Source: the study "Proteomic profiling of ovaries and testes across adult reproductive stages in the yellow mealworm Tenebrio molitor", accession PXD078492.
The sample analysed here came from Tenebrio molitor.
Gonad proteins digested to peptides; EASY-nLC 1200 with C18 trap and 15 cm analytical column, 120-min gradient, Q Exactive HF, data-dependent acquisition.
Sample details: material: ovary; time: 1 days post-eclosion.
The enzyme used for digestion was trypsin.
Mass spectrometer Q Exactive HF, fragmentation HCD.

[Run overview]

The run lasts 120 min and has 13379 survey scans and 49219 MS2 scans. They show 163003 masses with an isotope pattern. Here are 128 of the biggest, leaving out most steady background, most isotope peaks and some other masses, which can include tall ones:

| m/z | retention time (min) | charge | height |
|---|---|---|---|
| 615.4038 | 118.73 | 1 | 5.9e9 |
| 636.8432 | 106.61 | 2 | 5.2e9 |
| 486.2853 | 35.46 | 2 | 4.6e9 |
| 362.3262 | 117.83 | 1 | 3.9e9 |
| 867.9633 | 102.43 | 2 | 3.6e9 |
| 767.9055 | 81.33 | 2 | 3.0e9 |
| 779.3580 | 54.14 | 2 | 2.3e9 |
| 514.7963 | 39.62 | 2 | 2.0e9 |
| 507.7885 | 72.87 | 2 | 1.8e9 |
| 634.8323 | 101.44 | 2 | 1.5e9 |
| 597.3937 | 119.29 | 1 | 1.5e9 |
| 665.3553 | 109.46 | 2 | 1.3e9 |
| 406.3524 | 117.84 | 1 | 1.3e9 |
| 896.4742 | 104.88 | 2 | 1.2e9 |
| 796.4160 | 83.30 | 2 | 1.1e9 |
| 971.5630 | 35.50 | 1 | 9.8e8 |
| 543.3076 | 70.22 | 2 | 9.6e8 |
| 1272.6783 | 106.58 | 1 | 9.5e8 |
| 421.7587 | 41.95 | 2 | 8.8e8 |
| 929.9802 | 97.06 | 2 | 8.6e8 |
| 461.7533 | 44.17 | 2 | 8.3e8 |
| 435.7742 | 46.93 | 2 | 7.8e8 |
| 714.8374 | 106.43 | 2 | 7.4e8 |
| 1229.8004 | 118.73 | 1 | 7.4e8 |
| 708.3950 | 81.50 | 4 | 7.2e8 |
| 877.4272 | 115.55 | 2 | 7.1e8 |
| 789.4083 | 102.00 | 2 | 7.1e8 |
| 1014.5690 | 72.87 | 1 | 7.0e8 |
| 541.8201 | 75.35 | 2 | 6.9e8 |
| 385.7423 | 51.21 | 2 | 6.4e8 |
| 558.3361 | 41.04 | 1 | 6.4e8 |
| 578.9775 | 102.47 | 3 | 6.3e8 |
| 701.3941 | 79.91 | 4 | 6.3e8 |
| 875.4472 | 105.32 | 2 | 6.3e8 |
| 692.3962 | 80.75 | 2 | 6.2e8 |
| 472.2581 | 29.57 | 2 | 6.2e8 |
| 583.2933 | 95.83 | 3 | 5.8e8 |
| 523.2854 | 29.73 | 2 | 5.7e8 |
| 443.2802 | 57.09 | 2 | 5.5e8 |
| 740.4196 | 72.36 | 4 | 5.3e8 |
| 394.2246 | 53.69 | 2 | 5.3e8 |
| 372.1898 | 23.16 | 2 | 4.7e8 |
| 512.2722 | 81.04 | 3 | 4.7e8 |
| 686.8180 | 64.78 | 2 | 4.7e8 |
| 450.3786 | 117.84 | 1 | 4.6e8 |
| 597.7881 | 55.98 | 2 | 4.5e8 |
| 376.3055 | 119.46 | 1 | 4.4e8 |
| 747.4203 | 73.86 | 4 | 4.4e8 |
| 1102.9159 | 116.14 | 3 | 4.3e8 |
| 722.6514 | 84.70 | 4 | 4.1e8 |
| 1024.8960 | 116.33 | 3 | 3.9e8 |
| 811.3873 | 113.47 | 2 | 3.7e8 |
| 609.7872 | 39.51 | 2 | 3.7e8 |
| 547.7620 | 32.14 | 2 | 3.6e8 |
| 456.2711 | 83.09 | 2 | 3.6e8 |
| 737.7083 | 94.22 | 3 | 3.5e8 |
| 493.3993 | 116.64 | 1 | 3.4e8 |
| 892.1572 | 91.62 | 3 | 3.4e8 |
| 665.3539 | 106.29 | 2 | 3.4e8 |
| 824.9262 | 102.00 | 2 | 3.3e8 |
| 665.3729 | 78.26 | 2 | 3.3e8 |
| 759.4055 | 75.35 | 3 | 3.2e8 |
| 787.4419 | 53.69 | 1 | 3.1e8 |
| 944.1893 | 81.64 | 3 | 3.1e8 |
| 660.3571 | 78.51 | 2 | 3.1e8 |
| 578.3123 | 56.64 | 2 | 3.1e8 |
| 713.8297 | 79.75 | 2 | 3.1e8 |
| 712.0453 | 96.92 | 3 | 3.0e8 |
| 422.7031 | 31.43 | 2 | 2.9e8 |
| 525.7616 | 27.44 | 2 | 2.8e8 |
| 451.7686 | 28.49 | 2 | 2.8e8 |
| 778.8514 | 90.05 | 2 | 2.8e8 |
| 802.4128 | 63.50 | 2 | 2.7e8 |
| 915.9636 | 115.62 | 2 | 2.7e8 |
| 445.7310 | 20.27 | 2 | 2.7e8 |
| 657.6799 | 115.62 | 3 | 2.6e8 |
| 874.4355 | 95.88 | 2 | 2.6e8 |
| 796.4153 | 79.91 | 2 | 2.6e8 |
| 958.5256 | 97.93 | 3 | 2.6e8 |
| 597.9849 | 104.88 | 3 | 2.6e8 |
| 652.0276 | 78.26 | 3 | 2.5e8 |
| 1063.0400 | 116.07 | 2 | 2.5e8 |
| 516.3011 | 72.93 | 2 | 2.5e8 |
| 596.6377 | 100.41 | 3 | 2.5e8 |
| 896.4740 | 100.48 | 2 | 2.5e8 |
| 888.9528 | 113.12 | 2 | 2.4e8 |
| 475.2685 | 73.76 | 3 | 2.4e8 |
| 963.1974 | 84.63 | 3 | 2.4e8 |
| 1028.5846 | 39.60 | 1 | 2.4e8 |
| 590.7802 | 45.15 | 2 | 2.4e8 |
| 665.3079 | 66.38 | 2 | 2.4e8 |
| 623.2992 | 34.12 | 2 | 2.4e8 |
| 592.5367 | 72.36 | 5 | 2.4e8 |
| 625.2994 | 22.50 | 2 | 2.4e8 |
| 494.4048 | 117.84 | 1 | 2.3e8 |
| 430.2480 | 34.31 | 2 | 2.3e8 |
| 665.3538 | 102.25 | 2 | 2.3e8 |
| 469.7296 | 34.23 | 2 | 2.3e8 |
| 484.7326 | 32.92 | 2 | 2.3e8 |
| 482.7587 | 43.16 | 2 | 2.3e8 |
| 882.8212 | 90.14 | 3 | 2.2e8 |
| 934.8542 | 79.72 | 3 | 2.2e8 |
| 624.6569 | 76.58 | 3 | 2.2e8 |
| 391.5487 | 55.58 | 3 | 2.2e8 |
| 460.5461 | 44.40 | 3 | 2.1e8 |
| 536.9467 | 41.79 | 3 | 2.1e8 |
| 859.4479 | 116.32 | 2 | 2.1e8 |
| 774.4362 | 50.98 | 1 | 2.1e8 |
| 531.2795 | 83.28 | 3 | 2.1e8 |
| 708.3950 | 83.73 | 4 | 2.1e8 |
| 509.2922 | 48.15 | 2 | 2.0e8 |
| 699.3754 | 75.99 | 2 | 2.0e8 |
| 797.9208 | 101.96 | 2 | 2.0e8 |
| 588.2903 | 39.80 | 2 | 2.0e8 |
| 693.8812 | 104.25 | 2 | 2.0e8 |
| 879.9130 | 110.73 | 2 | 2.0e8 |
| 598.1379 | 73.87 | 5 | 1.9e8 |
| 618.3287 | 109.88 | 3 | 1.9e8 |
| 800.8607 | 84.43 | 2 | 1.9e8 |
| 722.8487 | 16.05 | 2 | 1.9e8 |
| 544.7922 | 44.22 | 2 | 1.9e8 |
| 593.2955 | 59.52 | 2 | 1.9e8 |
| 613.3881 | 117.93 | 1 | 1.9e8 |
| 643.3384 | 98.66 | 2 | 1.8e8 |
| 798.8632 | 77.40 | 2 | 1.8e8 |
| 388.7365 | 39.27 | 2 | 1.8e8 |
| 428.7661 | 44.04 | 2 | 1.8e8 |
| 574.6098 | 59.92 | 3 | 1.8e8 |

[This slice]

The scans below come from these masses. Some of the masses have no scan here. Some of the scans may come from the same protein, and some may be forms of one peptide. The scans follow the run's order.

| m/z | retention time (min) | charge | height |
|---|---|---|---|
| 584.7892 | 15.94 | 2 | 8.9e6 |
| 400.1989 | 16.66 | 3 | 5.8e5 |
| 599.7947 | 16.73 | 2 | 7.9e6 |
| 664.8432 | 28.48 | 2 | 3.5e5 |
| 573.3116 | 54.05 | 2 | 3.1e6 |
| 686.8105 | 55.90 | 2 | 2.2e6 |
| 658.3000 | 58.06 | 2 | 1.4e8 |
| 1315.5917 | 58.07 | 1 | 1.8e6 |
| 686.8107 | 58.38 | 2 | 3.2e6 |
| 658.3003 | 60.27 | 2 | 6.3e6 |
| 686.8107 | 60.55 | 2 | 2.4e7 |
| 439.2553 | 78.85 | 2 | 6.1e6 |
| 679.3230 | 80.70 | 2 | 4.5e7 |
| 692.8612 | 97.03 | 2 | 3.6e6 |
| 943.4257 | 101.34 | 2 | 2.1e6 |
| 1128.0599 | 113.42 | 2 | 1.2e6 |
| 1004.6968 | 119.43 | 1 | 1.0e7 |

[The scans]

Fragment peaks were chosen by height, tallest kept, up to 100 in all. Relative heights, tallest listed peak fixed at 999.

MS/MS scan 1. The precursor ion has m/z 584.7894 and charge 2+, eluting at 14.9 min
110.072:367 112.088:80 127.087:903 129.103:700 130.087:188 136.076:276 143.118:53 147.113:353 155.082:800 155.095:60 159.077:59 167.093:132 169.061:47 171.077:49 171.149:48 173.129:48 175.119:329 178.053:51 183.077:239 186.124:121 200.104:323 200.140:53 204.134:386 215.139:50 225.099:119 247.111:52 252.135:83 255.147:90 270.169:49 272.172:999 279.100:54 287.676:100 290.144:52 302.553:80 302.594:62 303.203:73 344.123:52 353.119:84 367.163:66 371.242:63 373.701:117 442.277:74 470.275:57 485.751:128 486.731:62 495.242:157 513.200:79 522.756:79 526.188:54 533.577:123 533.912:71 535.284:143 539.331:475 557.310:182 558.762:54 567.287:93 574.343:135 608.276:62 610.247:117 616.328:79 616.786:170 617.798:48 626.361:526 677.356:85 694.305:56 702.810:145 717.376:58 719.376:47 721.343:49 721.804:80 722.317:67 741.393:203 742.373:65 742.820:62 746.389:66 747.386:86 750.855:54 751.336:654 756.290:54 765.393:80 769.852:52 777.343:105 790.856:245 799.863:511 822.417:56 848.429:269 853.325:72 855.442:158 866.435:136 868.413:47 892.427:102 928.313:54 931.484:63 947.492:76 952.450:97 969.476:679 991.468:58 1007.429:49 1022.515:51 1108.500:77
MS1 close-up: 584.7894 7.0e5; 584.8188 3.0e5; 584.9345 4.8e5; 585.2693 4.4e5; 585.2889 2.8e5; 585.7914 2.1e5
Assignment: AQNNDSPAVPR (very high, 99%)
Fragment matches:
- 112.088: Imm-R-NH3
- 175.119: y1
- 183.077: b2-NH3
- 200.104: b2
- 255.147: y2-NH3
- 270.169: y5²⁺
- 272.172: y2
- 344.123: int(NND)
- 371.242: y3
- 442.277: y4
- 526.188: b5-NH3
- 539.331: y5
- 626.361: y6
- 741.393: y7
- 855.442: y8
- 952.450: y9-NH3
- 969.476: y9

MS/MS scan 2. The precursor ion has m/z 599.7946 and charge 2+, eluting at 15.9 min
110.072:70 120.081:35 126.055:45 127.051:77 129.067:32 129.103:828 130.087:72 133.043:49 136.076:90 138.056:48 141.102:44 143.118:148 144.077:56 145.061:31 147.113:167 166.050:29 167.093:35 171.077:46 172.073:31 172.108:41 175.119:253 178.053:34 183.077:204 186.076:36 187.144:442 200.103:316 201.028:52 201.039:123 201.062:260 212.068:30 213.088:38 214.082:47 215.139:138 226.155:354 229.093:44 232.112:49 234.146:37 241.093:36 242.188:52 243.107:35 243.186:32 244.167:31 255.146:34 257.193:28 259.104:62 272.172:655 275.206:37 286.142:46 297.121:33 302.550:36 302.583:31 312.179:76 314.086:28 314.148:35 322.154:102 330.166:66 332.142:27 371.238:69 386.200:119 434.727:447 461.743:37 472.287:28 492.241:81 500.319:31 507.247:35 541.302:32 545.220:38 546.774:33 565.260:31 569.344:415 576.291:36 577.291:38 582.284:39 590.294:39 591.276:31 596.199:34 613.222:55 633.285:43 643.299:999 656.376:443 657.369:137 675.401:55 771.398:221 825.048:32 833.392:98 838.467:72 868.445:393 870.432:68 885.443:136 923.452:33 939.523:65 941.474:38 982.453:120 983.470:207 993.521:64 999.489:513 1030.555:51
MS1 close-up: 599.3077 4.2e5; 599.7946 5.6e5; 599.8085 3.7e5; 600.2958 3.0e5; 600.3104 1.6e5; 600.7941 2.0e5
Assignment: AQNNDSPTVPR (very high, 99%)
Fragment matches:
- 172.108: a2
- 175.119: y1
- 183.077: b2-NH3
- 200.103: b2
- 255.146: y2-NH3
- 272.172: y2
- 286.142: int(SPT)
- 297.121: b3-NH3
- 314.148: b3
- 371.238: y3
- 386.200: y7²⁺
- 472.287: y4
- 569.344: y5
- 591.276: precursor-NH3²⁺
- 613.222: b6-NH3
- 656.376: y6
- 771.398: y7
- 885.443: y8
- 982.453: y9-NH3
- 999.489: y9
Another precursor seems to contribute: TIDPKPC(cam)NPR (2+), giving b2 215.139, b3 330.166, y5 643.299, y7 868.445, y8 983.470

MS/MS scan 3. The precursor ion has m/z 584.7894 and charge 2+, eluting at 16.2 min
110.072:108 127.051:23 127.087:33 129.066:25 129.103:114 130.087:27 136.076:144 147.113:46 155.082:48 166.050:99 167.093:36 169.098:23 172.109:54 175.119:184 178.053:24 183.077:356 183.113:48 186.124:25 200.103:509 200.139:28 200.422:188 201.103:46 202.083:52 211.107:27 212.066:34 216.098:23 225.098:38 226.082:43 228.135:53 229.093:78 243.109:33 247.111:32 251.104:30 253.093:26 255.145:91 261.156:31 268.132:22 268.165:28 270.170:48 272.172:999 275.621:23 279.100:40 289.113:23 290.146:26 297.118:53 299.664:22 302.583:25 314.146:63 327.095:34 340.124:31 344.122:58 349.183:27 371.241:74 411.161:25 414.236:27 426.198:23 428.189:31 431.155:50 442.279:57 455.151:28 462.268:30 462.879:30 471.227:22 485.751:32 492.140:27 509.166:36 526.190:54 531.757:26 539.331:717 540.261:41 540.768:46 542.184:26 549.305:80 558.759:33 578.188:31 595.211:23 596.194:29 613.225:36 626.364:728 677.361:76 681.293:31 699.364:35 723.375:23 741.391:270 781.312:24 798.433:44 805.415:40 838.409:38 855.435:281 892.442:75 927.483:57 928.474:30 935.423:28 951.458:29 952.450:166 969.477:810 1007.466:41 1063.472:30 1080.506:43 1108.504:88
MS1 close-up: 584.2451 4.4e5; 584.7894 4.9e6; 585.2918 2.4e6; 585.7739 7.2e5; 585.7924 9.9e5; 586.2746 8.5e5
Same precursor as scan 1. Shared peaks include that scan's y3, y4, y5, y5²⁺, y6, y7, y8 and y9.
Assignment: AQNNDSPAVPR (very high, 99%)
Fragment matches:
- 169.098: int(PA)
- 172.109: a2
- 175.119: y1
- 183.077: b2-NH3
- 200.103: b2
- 229.093: int(NN)
- 243.109: int(QN)
- 255.145: y2-NH3
- 268.165: int(PAV)
- 270.170: y5²⁺
- 272.172: y2
- 297.118: b3-NH3
- 314.146: b3
- 344.122: int(NND)
- 371.241: y3
- 411.161: b4-NH3
- 428.189: b4
- 431.155: int(NNDS)
- 442.279: y4
- 526.190: b5-NH3
- 539.331: y5
- 540.261: y10-H2O²⁺
- 540.768: y10-H2O²⁺+i
- 613.225: b6-NH3
- 626.364: y6
- 723.375: y7-H2O
- 741.391: y7
- 781.312: b8-NH3
- 838.409: y8-NH3
- 855.435: y8
- 951.458: y9-H2O
- 952.450: y9-NH3
- 969.477: y9
- 1080.506: y10-NH3

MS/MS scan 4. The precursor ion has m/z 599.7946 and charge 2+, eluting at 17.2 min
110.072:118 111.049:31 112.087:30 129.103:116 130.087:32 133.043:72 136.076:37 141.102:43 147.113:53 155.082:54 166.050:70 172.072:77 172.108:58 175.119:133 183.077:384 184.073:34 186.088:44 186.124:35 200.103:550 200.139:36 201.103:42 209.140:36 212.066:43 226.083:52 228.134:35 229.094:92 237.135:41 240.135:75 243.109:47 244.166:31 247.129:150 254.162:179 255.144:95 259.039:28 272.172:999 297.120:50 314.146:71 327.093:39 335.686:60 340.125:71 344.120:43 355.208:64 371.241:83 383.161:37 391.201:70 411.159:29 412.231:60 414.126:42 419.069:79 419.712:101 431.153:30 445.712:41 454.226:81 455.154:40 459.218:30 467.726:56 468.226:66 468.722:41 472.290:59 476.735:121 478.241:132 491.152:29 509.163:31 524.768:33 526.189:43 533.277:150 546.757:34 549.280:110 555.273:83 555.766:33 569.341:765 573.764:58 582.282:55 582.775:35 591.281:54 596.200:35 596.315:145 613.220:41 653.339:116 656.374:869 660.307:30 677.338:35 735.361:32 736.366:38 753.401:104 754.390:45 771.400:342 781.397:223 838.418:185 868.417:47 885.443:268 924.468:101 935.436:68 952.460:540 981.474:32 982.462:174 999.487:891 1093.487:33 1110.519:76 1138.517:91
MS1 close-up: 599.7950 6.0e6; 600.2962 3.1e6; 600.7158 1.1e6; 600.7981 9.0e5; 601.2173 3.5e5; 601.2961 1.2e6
The same precursor as scan 2. Recurring here: that scan's y2, y3, y4, y5, y6, y7, y8 and y9.
Assignment: AQNNDSPTVPR (very high, 99%)
Fragment matches:
- 112.087: Imm-R-NH3
- 172.108: a2
- 175.119: y1
- 183.077: b2-NH3
- 200.103: b2
- 229.094: int(NN)
- 243.109: int(QN)
- 254.162: y2-H2O
- 255.144: y2-NH3
- 272.172: y2
- 297.120: b3-NH3
- 314.146: b3
- 344.120: int(NND)
- 371.241: y3
- 411.159: b4-NH3
- 431.153: int(NNDS)
- 472.290: y4
- 526.189: b5-NH3
- 555.273: y10-H2O²⁺
- 555.766: y10-NH3²⁺
- 569.341: y5
- 591.281: precursor-NH3²⁺
- 613.220: b6-NH3
- 656.374: y6
- 771.400: y7
- 868.417: y8-NH3
- 885.443: y8
- 981.474: y9-H2O
- 982.462: y9-NH3
- 999.487: y9
- 1110.519: y10-NH3

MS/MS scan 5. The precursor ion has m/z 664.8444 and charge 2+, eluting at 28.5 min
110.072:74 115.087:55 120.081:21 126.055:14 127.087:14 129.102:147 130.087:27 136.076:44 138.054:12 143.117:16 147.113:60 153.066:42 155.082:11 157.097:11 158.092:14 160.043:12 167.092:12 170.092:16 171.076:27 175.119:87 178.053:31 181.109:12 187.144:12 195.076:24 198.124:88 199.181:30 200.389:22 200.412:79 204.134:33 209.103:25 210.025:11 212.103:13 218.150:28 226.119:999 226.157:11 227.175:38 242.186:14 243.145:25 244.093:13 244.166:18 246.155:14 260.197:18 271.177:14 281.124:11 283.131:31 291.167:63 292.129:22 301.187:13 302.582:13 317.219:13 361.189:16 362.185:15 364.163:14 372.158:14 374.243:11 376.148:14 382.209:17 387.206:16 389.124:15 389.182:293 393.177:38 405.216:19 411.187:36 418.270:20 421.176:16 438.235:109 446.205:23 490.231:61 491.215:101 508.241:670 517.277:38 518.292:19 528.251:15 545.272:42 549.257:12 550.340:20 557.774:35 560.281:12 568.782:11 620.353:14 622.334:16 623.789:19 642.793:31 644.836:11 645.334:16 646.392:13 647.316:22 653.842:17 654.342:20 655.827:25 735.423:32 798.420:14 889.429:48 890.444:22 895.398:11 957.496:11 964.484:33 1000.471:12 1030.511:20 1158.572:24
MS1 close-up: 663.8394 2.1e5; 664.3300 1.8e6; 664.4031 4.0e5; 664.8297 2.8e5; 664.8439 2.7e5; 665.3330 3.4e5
Assignment: none found

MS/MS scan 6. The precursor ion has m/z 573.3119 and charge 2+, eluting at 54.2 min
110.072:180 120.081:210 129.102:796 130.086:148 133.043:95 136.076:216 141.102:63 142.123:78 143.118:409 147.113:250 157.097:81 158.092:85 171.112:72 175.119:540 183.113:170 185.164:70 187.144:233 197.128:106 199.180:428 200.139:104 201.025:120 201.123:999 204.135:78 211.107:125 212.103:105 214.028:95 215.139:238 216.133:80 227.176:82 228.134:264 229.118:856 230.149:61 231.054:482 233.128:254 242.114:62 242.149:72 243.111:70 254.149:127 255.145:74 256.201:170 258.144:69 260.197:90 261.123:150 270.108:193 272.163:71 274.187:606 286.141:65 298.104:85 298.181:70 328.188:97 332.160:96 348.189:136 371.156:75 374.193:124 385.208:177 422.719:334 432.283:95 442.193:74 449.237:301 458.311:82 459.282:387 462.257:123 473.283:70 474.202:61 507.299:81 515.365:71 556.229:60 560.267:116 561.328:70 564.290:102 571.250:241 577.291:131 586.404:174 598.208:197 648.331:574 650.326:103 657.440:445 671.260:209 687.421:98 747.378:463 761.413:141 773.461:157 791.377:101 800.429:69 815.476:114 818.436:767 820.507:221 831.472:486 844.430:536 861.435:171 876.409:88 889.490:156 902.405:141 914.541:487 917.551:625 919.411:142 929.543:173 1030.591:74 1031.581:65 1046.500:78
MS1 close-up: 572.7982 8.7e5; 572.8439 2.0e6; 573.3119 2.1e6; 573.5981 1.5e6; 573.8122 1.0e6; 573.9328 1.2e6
Assignment: DLVGIAQTGSGK (very high, 99%)
Fragment matches:
- 129.102: y1-H2O
- 130.086: y1-NH3
- 147.113: y1
- 201.123: a2
- 204.135: y2
- 211.107: b2-H2O
- 229.118: b2
- 242.149: int(GIA)
- 328.188: b3
- 348.189: y4
- 385.208: b4
- 449.237: y5
- 560.267: y6-NH3
- 577.291: y6
- 648.331: y7
- 761.413: y8
- 800.429: y9-H2O
- 818.436: y9
- 1030.591: y11

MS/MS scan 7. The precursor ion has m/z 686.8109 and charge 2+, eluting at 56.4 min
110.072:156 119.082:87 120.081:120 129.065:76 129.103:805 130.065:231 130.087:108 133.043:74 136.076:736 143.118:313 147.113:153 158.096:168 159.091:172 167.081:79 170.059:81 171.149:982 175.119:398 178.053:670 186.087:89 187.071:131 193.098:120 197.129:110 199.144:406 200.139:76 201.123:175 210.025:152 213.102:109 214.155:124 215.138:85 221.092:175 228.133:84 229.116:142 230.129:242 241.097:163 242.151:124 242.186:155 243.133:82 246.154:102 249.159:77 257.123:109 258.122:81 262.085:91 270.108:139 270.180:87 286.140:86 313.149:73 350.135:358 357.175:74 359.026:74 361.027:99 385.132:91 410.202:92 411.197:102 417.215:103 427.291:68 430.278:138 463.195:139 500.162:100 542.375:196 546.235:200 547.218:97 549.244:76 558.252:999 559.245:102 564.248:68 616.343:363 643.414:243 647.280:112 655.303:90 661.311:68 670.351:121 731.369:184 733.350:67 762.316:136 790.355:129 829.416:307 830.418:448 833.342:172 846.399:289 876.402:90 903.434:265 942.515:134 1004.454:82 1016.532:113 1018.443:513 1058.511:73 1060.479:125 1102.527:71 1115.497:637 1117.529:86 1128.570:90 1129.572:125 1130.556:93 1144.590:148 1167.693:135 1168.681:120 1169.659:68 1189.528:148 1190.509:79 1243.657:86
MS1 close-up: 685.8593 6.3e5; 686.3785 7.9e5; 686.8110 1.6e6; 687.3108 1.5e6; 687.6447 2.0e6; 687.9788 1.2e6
Assignment: WAPD(cam)DDGEAIAR (moderate, 75%)
Fragment matches:
- 159.091: Imm-W
- 175.119: y1
- 230.129: a2
- 246.154: y2
- 258.122: b2
- 430.278: y4
- 500.162: int(PD(cam)DD)
- 549.244: y10-H2O²⁺
- 558.252: y10²⁺
- 616.343: y6
- 731.369: y7
- 846.399: y8
- 1018.443: y9
- 1115.497: y10

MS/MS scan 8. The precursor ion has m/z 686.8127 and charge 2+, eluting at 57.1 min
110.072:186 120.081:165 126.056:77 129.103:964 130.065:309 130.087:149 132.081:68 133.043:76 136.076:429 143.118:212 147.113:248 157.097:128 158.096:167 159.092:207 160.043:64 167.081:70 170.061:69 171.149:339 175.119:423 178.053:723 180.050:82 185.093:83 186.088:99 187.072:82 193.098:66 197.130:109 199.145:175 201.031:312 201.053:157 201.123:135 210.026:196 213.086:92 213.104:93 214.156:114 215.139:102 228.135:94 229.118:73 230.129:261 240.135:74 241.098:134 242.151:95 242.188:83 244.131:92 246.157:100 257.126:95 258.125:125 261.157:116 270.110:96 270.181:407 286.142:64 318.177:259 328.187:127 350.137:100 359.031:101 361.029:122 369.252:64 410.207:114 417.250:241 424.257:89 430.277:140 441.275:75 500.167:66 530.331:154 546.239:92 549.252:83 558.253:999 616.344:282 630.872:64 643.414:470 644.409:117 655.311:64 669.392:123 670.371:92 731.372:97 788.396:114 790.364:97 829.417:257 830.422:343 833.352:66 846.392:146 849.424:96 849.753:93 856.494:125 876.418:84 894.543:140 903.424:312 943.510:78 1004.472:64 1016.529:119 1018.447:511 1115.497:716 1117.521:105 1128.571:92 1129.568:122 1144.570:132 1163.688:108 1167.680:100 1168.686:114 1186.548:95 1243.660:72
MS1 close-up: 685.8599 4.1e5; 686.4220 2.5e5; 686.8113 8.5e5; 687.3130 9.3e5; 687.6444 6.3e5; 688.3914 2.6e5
Assignment: WAPDD(cam)DGEAIAR (very low, 30%); WAPD(cam)DDGEAIAR (very low, 20%); WAPDDD(cam)GEAIAR (very low, 20%)
The fragments leave the site open.
Fragment matches for the leading candidate:
- 159.092: Imm-W
- 175.119: y1
- 230.129: a2
- 246.157: y2
- 258.125: b2
- 430.277: y4
- 500.167: int(PDD(cam)D)
- 549.252: y10-H2O²⁺
- 558.253: y10²⁺
- 616.344: y6
- 731.372: y7
- 903.424: y8
- 1018.447: y9
- 1115.497: y10
- 1186.548: y11

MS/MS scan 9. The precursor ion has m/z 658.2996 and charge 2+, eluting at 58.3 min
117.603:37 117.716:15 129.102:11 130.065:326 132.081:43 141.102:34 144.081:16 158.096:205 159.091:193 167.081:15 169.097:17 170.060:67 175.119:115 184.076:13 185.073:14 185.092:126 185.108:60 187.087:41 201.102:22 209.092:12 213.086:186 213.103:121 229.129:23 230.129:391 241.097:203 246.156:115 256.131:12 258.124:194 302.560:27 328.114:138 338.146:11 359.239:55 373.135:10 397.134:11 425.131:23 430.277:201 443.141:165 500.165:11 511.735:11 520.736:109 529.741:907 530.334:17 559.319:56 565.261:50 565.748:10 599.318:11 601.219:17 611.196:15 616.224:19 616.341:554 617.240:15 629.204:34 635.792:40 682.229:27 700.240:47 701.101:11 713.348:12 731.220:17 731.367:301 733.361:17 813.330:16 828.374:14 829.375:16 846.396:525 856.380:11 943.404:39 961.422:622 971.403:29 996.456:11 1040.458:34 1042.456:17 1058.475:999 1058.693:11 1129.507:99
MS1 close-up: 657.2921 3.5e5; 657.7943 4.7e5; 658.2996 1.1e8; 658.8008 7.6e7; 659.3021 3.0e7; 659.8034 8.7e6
Assignment: WAPDDDGEAIAR (very high, 99%)
Fragment matches:
- 141.102: int(AP-CO)
- 159.091: Imm-W
- 169.097: int(AP)
- 175.119: y1
- 185.092: int(PD-CO)
- 213.086: int(PD)
- 229.129: y2-NH3
- 230.129: a2
- 246.156: y2
- 258.124: b2
- 328.114: int(PDD)
- 359.239: y3
- 373.135: int(DGEA)
- 430.277: y4
- 443.141: int(PDDD)
- 500.165: int(PDDDG)
- 520.736: y10-H2O²⁺
- 529.741: y10²⁺
- 559.319: y5
- 565.261: y11²⁺
- 599.318: y6-NH3
- 616.341: y6
- 629.204: int(PDDDGE)
- 731.367: y7
- 829.375: y8-NH3
- 846.396: y8
- 943.404: y9-H2O
- 961.422: y9
- 1040.458: y10-H2O
- 1058.475: y10
- 1129.507: y11

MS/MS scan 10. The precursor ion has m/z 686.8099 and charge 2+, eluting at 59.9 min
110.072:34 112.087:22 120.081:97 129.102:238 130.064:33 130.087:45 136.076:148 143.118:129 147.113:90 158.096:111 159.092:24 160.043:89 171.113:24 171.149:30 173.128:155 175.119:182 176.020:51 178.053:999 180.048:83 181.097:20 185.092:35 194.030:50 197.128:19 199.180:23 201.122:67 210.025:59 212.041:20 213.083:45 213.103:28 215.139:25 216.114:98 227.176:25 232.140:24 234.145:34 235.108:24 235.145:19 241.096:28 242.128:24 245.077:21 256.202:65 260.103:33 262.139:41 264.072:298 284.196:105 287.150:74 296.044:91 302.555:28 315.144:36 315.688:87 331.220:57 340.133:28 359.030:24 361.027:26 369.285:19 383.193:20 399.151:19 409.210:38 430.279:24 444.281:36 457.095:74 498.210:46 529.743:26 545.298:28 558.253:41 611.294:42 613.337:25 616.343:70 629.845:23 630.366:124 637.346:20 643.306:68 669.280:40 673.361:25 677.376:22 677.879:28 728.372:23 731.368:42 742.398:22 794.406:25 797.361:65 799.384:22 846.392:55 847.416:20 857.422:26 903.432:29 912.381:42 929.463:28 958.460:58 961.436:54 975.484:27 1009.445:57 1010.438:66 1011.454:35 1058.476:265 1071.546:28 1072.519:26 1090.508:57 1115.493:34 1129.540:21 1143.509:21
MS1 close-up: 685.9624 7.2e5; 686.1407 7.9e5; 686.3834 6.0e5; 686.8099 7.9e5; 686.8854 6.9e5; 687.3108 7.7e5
Assignment: unidentified

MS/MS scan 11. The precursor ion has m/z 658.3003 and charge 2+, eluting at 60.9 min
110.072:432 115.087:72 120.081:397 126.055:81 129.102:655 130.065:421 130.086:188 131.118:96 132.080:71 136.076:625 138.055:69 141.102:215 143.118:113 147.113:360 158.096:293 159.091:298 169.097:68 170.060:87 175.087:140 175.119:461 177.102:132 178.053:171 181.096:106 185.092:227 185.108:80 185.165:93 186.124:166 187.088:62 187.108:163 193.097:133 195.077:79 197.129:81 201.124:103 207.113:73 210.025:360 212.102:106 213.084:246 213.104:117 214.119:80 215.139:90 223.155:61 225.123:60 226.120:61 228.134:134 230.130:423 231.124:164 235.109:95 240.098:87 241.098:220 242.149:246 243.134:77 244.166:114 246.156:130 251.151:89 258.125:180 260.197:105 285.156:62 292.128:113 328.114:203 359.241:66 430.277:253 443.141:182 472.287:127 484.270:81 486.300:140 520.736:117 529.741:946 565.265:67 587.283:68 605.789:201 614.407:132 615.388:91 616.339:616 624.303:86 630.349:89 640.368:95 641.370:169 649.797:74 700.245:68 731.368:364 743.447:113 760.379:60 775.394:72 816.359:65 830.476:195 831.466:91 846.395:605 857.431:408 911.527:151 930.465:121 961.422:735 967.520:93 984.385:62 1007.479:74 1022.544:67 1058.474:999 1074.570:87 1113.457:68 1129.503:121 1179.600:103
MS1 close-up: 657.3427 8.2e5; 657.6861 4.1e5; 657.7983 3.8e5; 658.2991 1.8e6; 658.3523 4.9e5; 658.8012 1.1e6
Same precursor as scan 9, but 3 min later. The peaks in common include scan 9's y6, y7, y8, y9, y10, y10²⁺, y11 and y11²⁺.
Assignment: WAPDDDGEAIAR (very high, 99%)
Fragment matches:
- 159.091: Imm-W
- 175.119: y1
- 230.130: a2
- 246.156: y2
- 258.125: b2
- 328.114: int(PDD)
- 359.241: y3
- 430.277: y4
- 443.141: int(PDDD)
- 520.736: y10-H2O²⁺
- 529.741: y10²⁺
- 565.265: y11²⁺
- 616.339: y6
- 731.368: y7
- 846.395: y8
- 961.422: y9
- 1058.474: y10
- 1129.503: y11

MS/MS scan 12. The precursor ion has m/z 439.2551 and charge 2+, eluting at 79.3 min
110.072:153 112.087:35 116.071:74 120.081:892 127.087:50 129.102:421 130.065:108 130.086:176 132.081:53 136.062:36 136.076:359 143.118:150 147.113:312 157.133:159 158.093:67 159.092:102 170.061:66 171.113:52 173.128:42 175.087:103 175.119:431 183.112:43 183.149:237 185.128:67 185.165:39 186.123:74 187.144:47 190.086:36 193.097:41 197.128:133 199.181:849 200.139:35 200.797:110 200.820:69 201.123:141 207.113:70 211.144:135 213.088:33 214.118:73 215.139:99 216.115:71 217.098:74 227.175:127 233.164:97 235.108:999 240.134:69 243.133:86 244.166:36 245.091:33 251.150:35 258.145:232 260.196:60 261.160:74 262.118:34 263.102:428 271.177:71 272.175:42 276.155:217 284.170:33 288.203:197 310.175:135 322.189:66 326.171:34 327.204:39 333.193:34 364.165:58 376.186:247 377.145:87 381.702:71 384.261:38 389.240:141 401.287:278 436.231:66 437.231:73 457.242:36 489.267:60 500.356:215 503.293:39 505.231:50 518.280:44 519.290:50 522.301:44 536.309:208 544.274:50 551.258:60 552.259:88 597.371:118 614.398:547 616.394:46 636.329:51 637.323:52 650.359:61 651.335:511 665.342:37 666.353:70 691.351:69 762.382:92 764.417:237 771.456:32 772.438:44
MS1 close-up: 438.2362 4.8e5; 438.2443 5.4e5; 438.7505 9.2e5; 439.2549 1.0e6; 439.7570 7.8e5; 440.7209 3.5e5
Assignment: LIDFLEK (low, 50%); LLDFLEK (low, 50%)
I/L variants: identical fragment masses.
Fragment matches for the leading candidate:
- 120.081: Imm-F
- 129.102: y1-H2O
- 130.086: y1-NH3
- 147.113: y1
- 199.181: a2
- 227.175: b2
- 258.145: y2-H2O
- 276.155: y2
- 326.171: y5²⁺
- 376.186: int(IDF)
- 389.240: y3
- 489.267: b4
- 505.231: int(DFLE)
- 536.309: y4
- 651.335: y5
- 764.417: y6

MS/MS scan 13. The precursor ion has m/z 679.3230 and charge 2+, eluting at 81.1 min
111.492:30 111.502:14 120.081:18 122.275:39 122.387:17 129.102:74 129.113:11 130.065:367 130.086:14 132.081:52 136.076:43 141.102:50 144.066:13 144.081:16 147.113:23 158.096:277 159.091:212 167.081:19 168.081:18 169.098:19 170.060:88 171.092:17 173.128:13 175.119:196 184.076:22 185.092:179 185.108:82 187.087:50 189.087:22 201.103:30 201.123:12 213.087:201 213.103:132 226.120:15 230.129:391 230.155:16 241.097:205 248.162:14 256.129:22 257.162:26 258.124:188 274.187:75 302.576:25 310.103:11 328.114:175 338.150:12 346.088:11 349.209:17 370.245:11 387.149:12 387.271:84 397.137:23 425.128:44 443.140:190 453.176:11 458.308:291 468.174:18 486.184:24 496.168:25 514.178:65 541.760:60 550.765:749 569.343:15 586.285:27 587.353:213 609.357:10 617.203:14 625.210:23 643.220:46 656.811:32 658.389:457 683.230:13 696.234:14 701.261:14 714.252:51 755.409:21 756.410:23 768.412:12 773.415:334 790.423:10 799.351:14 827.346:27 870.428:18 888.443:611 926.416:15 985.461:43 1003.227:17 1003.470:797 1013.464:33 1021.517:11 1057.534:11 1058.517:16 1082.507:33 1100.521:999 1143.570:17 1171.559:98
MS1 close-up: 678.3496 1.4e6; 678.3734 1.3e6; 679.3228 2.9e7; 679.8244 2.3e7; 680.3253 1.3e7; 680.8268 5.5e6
Assignment: WAPDDDAEALVR (very high, 99%)
Fragment matches:
- 129.113: Imm-R
- 141.102: int(AP-CO)
- 159.091: Imm-W
- 169.098: int(AP)
- 175.119: y1
- 185.092: int(PD-CO)
- 213.087: int(PD)
- 230.129: a2
- 257.162: y2-NH3
- 258.124: b2
- 274.187: y2
- 328.114: int(PDD)
- 346.088: int(DDD)
- 370.245: y3-NH3
- 387.149: int(DAEA)
- 387.271: y3
- 443.140: int(PDDD)
- 458.308: y4
- 514.178: int(PDDDA)
- 541.760: y10-H2O²⁺
- 550.765: y10²⁺
- 569.343: y5-H2O
- 586.285: y11²⁺
- 587.353: y5
- 643.220: int(PDDDAE)
- 658.389: y6
- 755.409: y7-H2O
- 773.415: y7
- 870.428: y8-H2O
- 888.443: y8
- 985.461: y9-H2O
- 1003.470: y9
- 1082.507: y10-H2O
- 1100.521: y10
- 1171.559: y11

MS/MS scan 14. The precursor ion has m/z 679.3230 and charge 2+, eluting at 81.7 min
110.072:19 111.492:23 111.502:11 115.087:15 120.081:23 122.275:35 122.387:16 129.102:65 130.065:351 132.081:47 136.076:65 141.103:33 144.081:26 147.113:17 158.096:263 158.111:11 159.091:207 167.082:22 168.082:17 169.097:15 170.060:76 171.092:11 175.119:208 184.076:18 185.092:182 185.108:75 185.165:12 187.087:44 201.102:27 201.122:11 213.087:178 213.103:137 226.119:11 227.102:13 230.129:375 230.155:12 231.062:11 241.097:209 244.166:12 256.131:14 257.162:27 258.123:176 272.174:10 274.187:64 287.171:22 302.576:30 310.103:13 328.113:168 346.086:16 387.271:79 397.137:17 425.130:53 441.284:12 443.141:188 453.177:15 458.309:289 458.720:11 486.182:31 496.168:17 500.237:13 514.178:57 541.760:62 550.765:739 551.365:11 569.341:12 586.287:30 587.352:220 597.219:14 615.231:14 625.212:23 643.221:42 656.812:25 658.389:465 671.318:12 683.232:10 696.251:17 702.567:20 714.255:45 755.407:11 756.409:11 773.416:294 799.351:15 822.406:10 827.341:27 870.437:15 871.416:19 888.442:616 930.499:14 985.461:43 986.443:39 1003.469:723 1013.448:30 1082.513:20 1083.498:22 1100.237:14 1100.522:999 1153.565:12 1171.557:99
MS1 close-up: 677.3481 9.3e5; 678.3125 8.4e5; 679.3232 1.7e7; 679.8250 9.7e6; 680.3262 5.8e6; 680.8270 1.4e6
Same precursor as scan 13. Recurring here: scan 13's y6, y7, y8, y9, y10, y10²⁺, y11 and y11²⁺.
Assignment: WAPDDDAEALVR (very high, 99%)
Fragment matches:
- 141.103: int(AP-CO)
- 159.091: Imm-W
- 169.097: int(AP)
- 175.119: y1
- 185.092: int(PD-CO)
- 213.087: int(PD)
- 230.129: a2
- 231.062: int(DD)
- 257.162: y2-NH3
- 258.123: b2
- 274.187: y2
- 328.113: int(PDD)
- 346.086: int(DDD)
- 387.271: y3
- 441.284: y4-NH3
- 443.141: int(PDDD)
- 458.309: y4
- 514.178: int(PDDDA)
- 541.760: y10-H2O²⁺
- 550.765: y10²⁺
- 569.341: y5-H2O
- 586.287: y11²⁺
- 587.352: y5
- 643.221: int(PDDDAE)
- 658.389: y6
- 755.407: y7-H2O
- 773.416: y7
- 870.437: y8-H2O
- 871.416: y8-NH3
- 888.442: y8
- 985.461: y9-H2O
- 986.443: y9-NH3
- 1003.469: y9
- 1082.513: y10-H2O
- 1083.498: y10-NH3
- 1100.522: y10
- 1171.557: y11

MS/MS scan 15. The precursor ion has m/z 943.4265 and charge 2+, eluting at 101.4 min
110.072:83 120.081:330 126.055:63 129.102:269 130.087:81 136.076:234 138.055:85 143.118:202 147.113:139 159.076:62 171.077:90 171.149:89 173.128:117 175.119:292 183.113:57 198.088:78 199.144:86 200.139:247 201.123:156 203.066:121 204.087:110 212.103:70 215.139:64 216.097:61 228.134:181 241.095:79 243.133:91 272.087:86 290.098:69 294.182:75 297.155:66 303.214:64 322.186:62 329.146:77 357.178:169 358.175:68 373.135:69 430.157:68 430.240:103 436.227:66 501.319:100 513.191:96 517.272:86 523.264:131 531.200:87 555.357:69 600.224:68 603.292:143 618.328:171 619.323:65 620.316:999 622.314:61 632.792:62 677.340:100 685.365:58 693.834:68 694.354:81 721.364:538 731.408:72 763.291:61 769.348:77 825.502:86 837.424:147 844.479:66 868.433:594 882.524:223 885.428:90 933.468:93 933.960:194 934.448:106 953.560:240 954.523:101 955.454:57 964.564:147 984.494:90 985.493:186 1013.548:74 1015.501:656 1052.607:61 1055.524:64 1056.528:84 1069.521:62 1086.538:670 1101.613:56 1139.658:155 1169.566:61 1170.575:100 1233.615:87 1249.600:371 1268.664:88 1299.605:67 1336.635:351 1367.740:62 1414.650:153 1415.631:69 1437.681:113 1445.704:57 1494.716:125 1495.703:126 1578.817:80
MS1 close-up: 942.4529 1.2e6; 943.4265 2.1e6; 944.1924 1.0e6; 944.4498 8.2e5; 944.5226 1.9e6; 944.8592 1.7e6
Assignment: SDSTGTSYAFFTPSNFR via the M+1 peak (very high, 99%)
Fragment matches:
- 120.081: Imm-F
- 136.076: Imm-Y
- 159.076: int(TG)
- 175.119: y1
- 203.066: b2
- 272.087: b3-H2O
- 290.098: b3
- 322.186: y2
- 373.135: b4-H2O
- 430.157: b5-H2O
- 436.227: y3
- 523.264: y4
- 531.200: b6-H2O
- 603.292: y5-NH3
- 620.316: y5
- 721.364: y6
- 868.433: y7
- 1015.501: y8
- 1069.521: y9-NH3
- 1086.538: y9
- 1249.600: y10
- 1336.635: y11
- 1437.681: y12

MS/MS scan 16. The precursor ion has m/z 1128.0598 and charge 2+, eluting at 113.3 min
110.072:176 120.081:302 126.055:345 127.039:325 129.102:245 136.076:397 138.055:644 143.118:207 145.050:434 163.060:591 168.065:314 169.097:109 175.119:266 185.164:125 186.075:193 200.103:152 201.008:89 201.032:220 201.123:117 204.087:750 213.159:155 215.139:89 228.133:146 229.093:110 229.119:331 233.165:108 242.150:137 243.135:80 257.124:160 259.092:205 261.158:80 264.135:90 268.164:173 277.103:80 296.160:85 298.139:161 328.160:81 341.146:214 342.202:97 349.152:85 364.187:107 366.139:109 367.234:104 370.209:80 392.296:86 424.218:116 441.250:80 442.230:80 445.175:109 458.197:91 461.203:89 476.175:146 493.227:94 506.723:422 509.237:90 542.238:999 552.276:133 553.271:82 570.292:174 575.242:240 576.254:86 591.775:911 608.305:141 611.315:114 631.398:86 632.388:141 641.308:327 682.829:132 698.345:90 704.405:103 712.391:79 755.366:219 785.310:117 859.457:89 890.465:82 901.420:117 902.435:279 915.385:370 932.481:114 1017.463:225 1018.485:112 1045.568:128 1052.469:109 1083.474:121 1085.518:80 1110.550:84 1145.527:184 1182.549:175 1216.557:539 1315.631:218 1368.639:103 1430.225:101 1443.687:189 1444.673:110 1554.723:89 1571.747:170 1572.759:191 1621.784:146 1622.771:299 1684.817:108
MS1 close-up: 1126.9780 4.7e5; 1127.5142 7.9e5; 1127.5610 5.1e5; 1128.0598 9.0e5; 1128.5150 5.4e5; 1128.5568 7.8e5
Assignment: ELAQQIQQVAQDFGSSSYVR via the M+1 peak (very high, 99%)
Fragment matches:
- 120.081: Imm-F
- 136.076: Imm-Y
- 175.119: y1
- 215.139: a2
- 243.135: b2
- 296.160: b3-H2O
- 328.160: int(AQQ)
- 370.209: int(QQI)
- 424.218: b4-H2O
- 442.230: b4
- 552.276: b5-H2O
- 570.292: b5
- 611.315: y5
- 698.345: y6
- 755.366: y7
- 902.435: y8
- 1017.463: y9
- 1145.527: y10
- 1216.557: y11
- 1315.631: y12
- 1443.687: y13
- 1554.723: y14-NH3
- 1571.747: y14
- 1572.759: y14+i
- 1684.817: y15

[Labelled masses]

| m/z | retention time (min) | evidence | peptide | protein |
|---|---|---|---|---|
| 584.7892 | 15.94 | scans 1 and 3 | AQNNDSPAVPR | a variant or close relative of AD1 |
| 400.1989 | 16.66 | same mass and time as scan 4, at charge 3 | AQNNDSPTVPR | a variant or close relative of AD1 |
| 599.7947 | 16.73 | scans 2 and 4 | AQNNDSPTVPR | a variant or close relative of AD1 |
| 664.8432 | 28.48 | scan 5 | unknown | - |
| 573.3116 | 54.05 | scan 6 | DLVGIAQTGSGK | RNA helicase (A0A8J6HAQ9) |
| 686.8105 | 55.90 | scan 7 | WAPD(cam)DDGEAIAR (uncertain) | a variant or close relative of AD1, if the peptide is right |
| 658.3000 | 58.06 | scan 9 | WAPDDDGEAIAR | a variant or close relative of AD1 |
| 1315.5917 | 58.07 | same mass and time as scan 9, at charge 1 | WAPDDDGEAIAR | a variant or close relative of AD1 |
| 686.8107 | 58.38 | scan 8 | WAPDD(cam)DGEAIAR (only a guess) | a variant or close relative of AD1, if the peptide is right |
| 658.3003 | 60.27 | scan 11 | WAPDDDGEAIAR | a variant or close relative of AD1 |
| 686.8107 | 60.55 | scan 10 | unknown | - |
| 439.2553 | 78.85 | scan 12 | LIDFLEK (I or L uncertain) | RNA helicase (A0A8J6HAQ9) |
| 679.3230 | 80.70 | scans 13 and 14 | WAPDDDAEALVR | a variant or close relative of AD1 |
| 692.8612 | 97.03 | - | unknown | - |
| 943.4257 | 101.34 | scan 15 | SDSTGTSYAFFTPSNFR via the M+1 peak | RNA helicase (A0A8J6HAQ9) |
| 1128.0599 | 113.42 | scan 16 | ELAQQIQQVAQDFGSSSYVR via the M+1 peak | RNA helicase (A0A8J6HAQ9) |
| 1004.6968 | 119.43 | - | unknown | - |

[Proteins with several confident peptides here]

- Scans 1, 2, 3, 4, 9, 11, 13 and 14: 4 peptides of D1 protein (AD1, Q27019) or of its close relatives. Scans 7 and 8 may belong here too.
- Scans 6, 12, 15 and 16: 4 peptides of RNA helicase (GEV33_011842, A0A8J6HAQ9). These scans cover residues 201-212, 246-265, 296-302 and 505-521 of its 925 residues.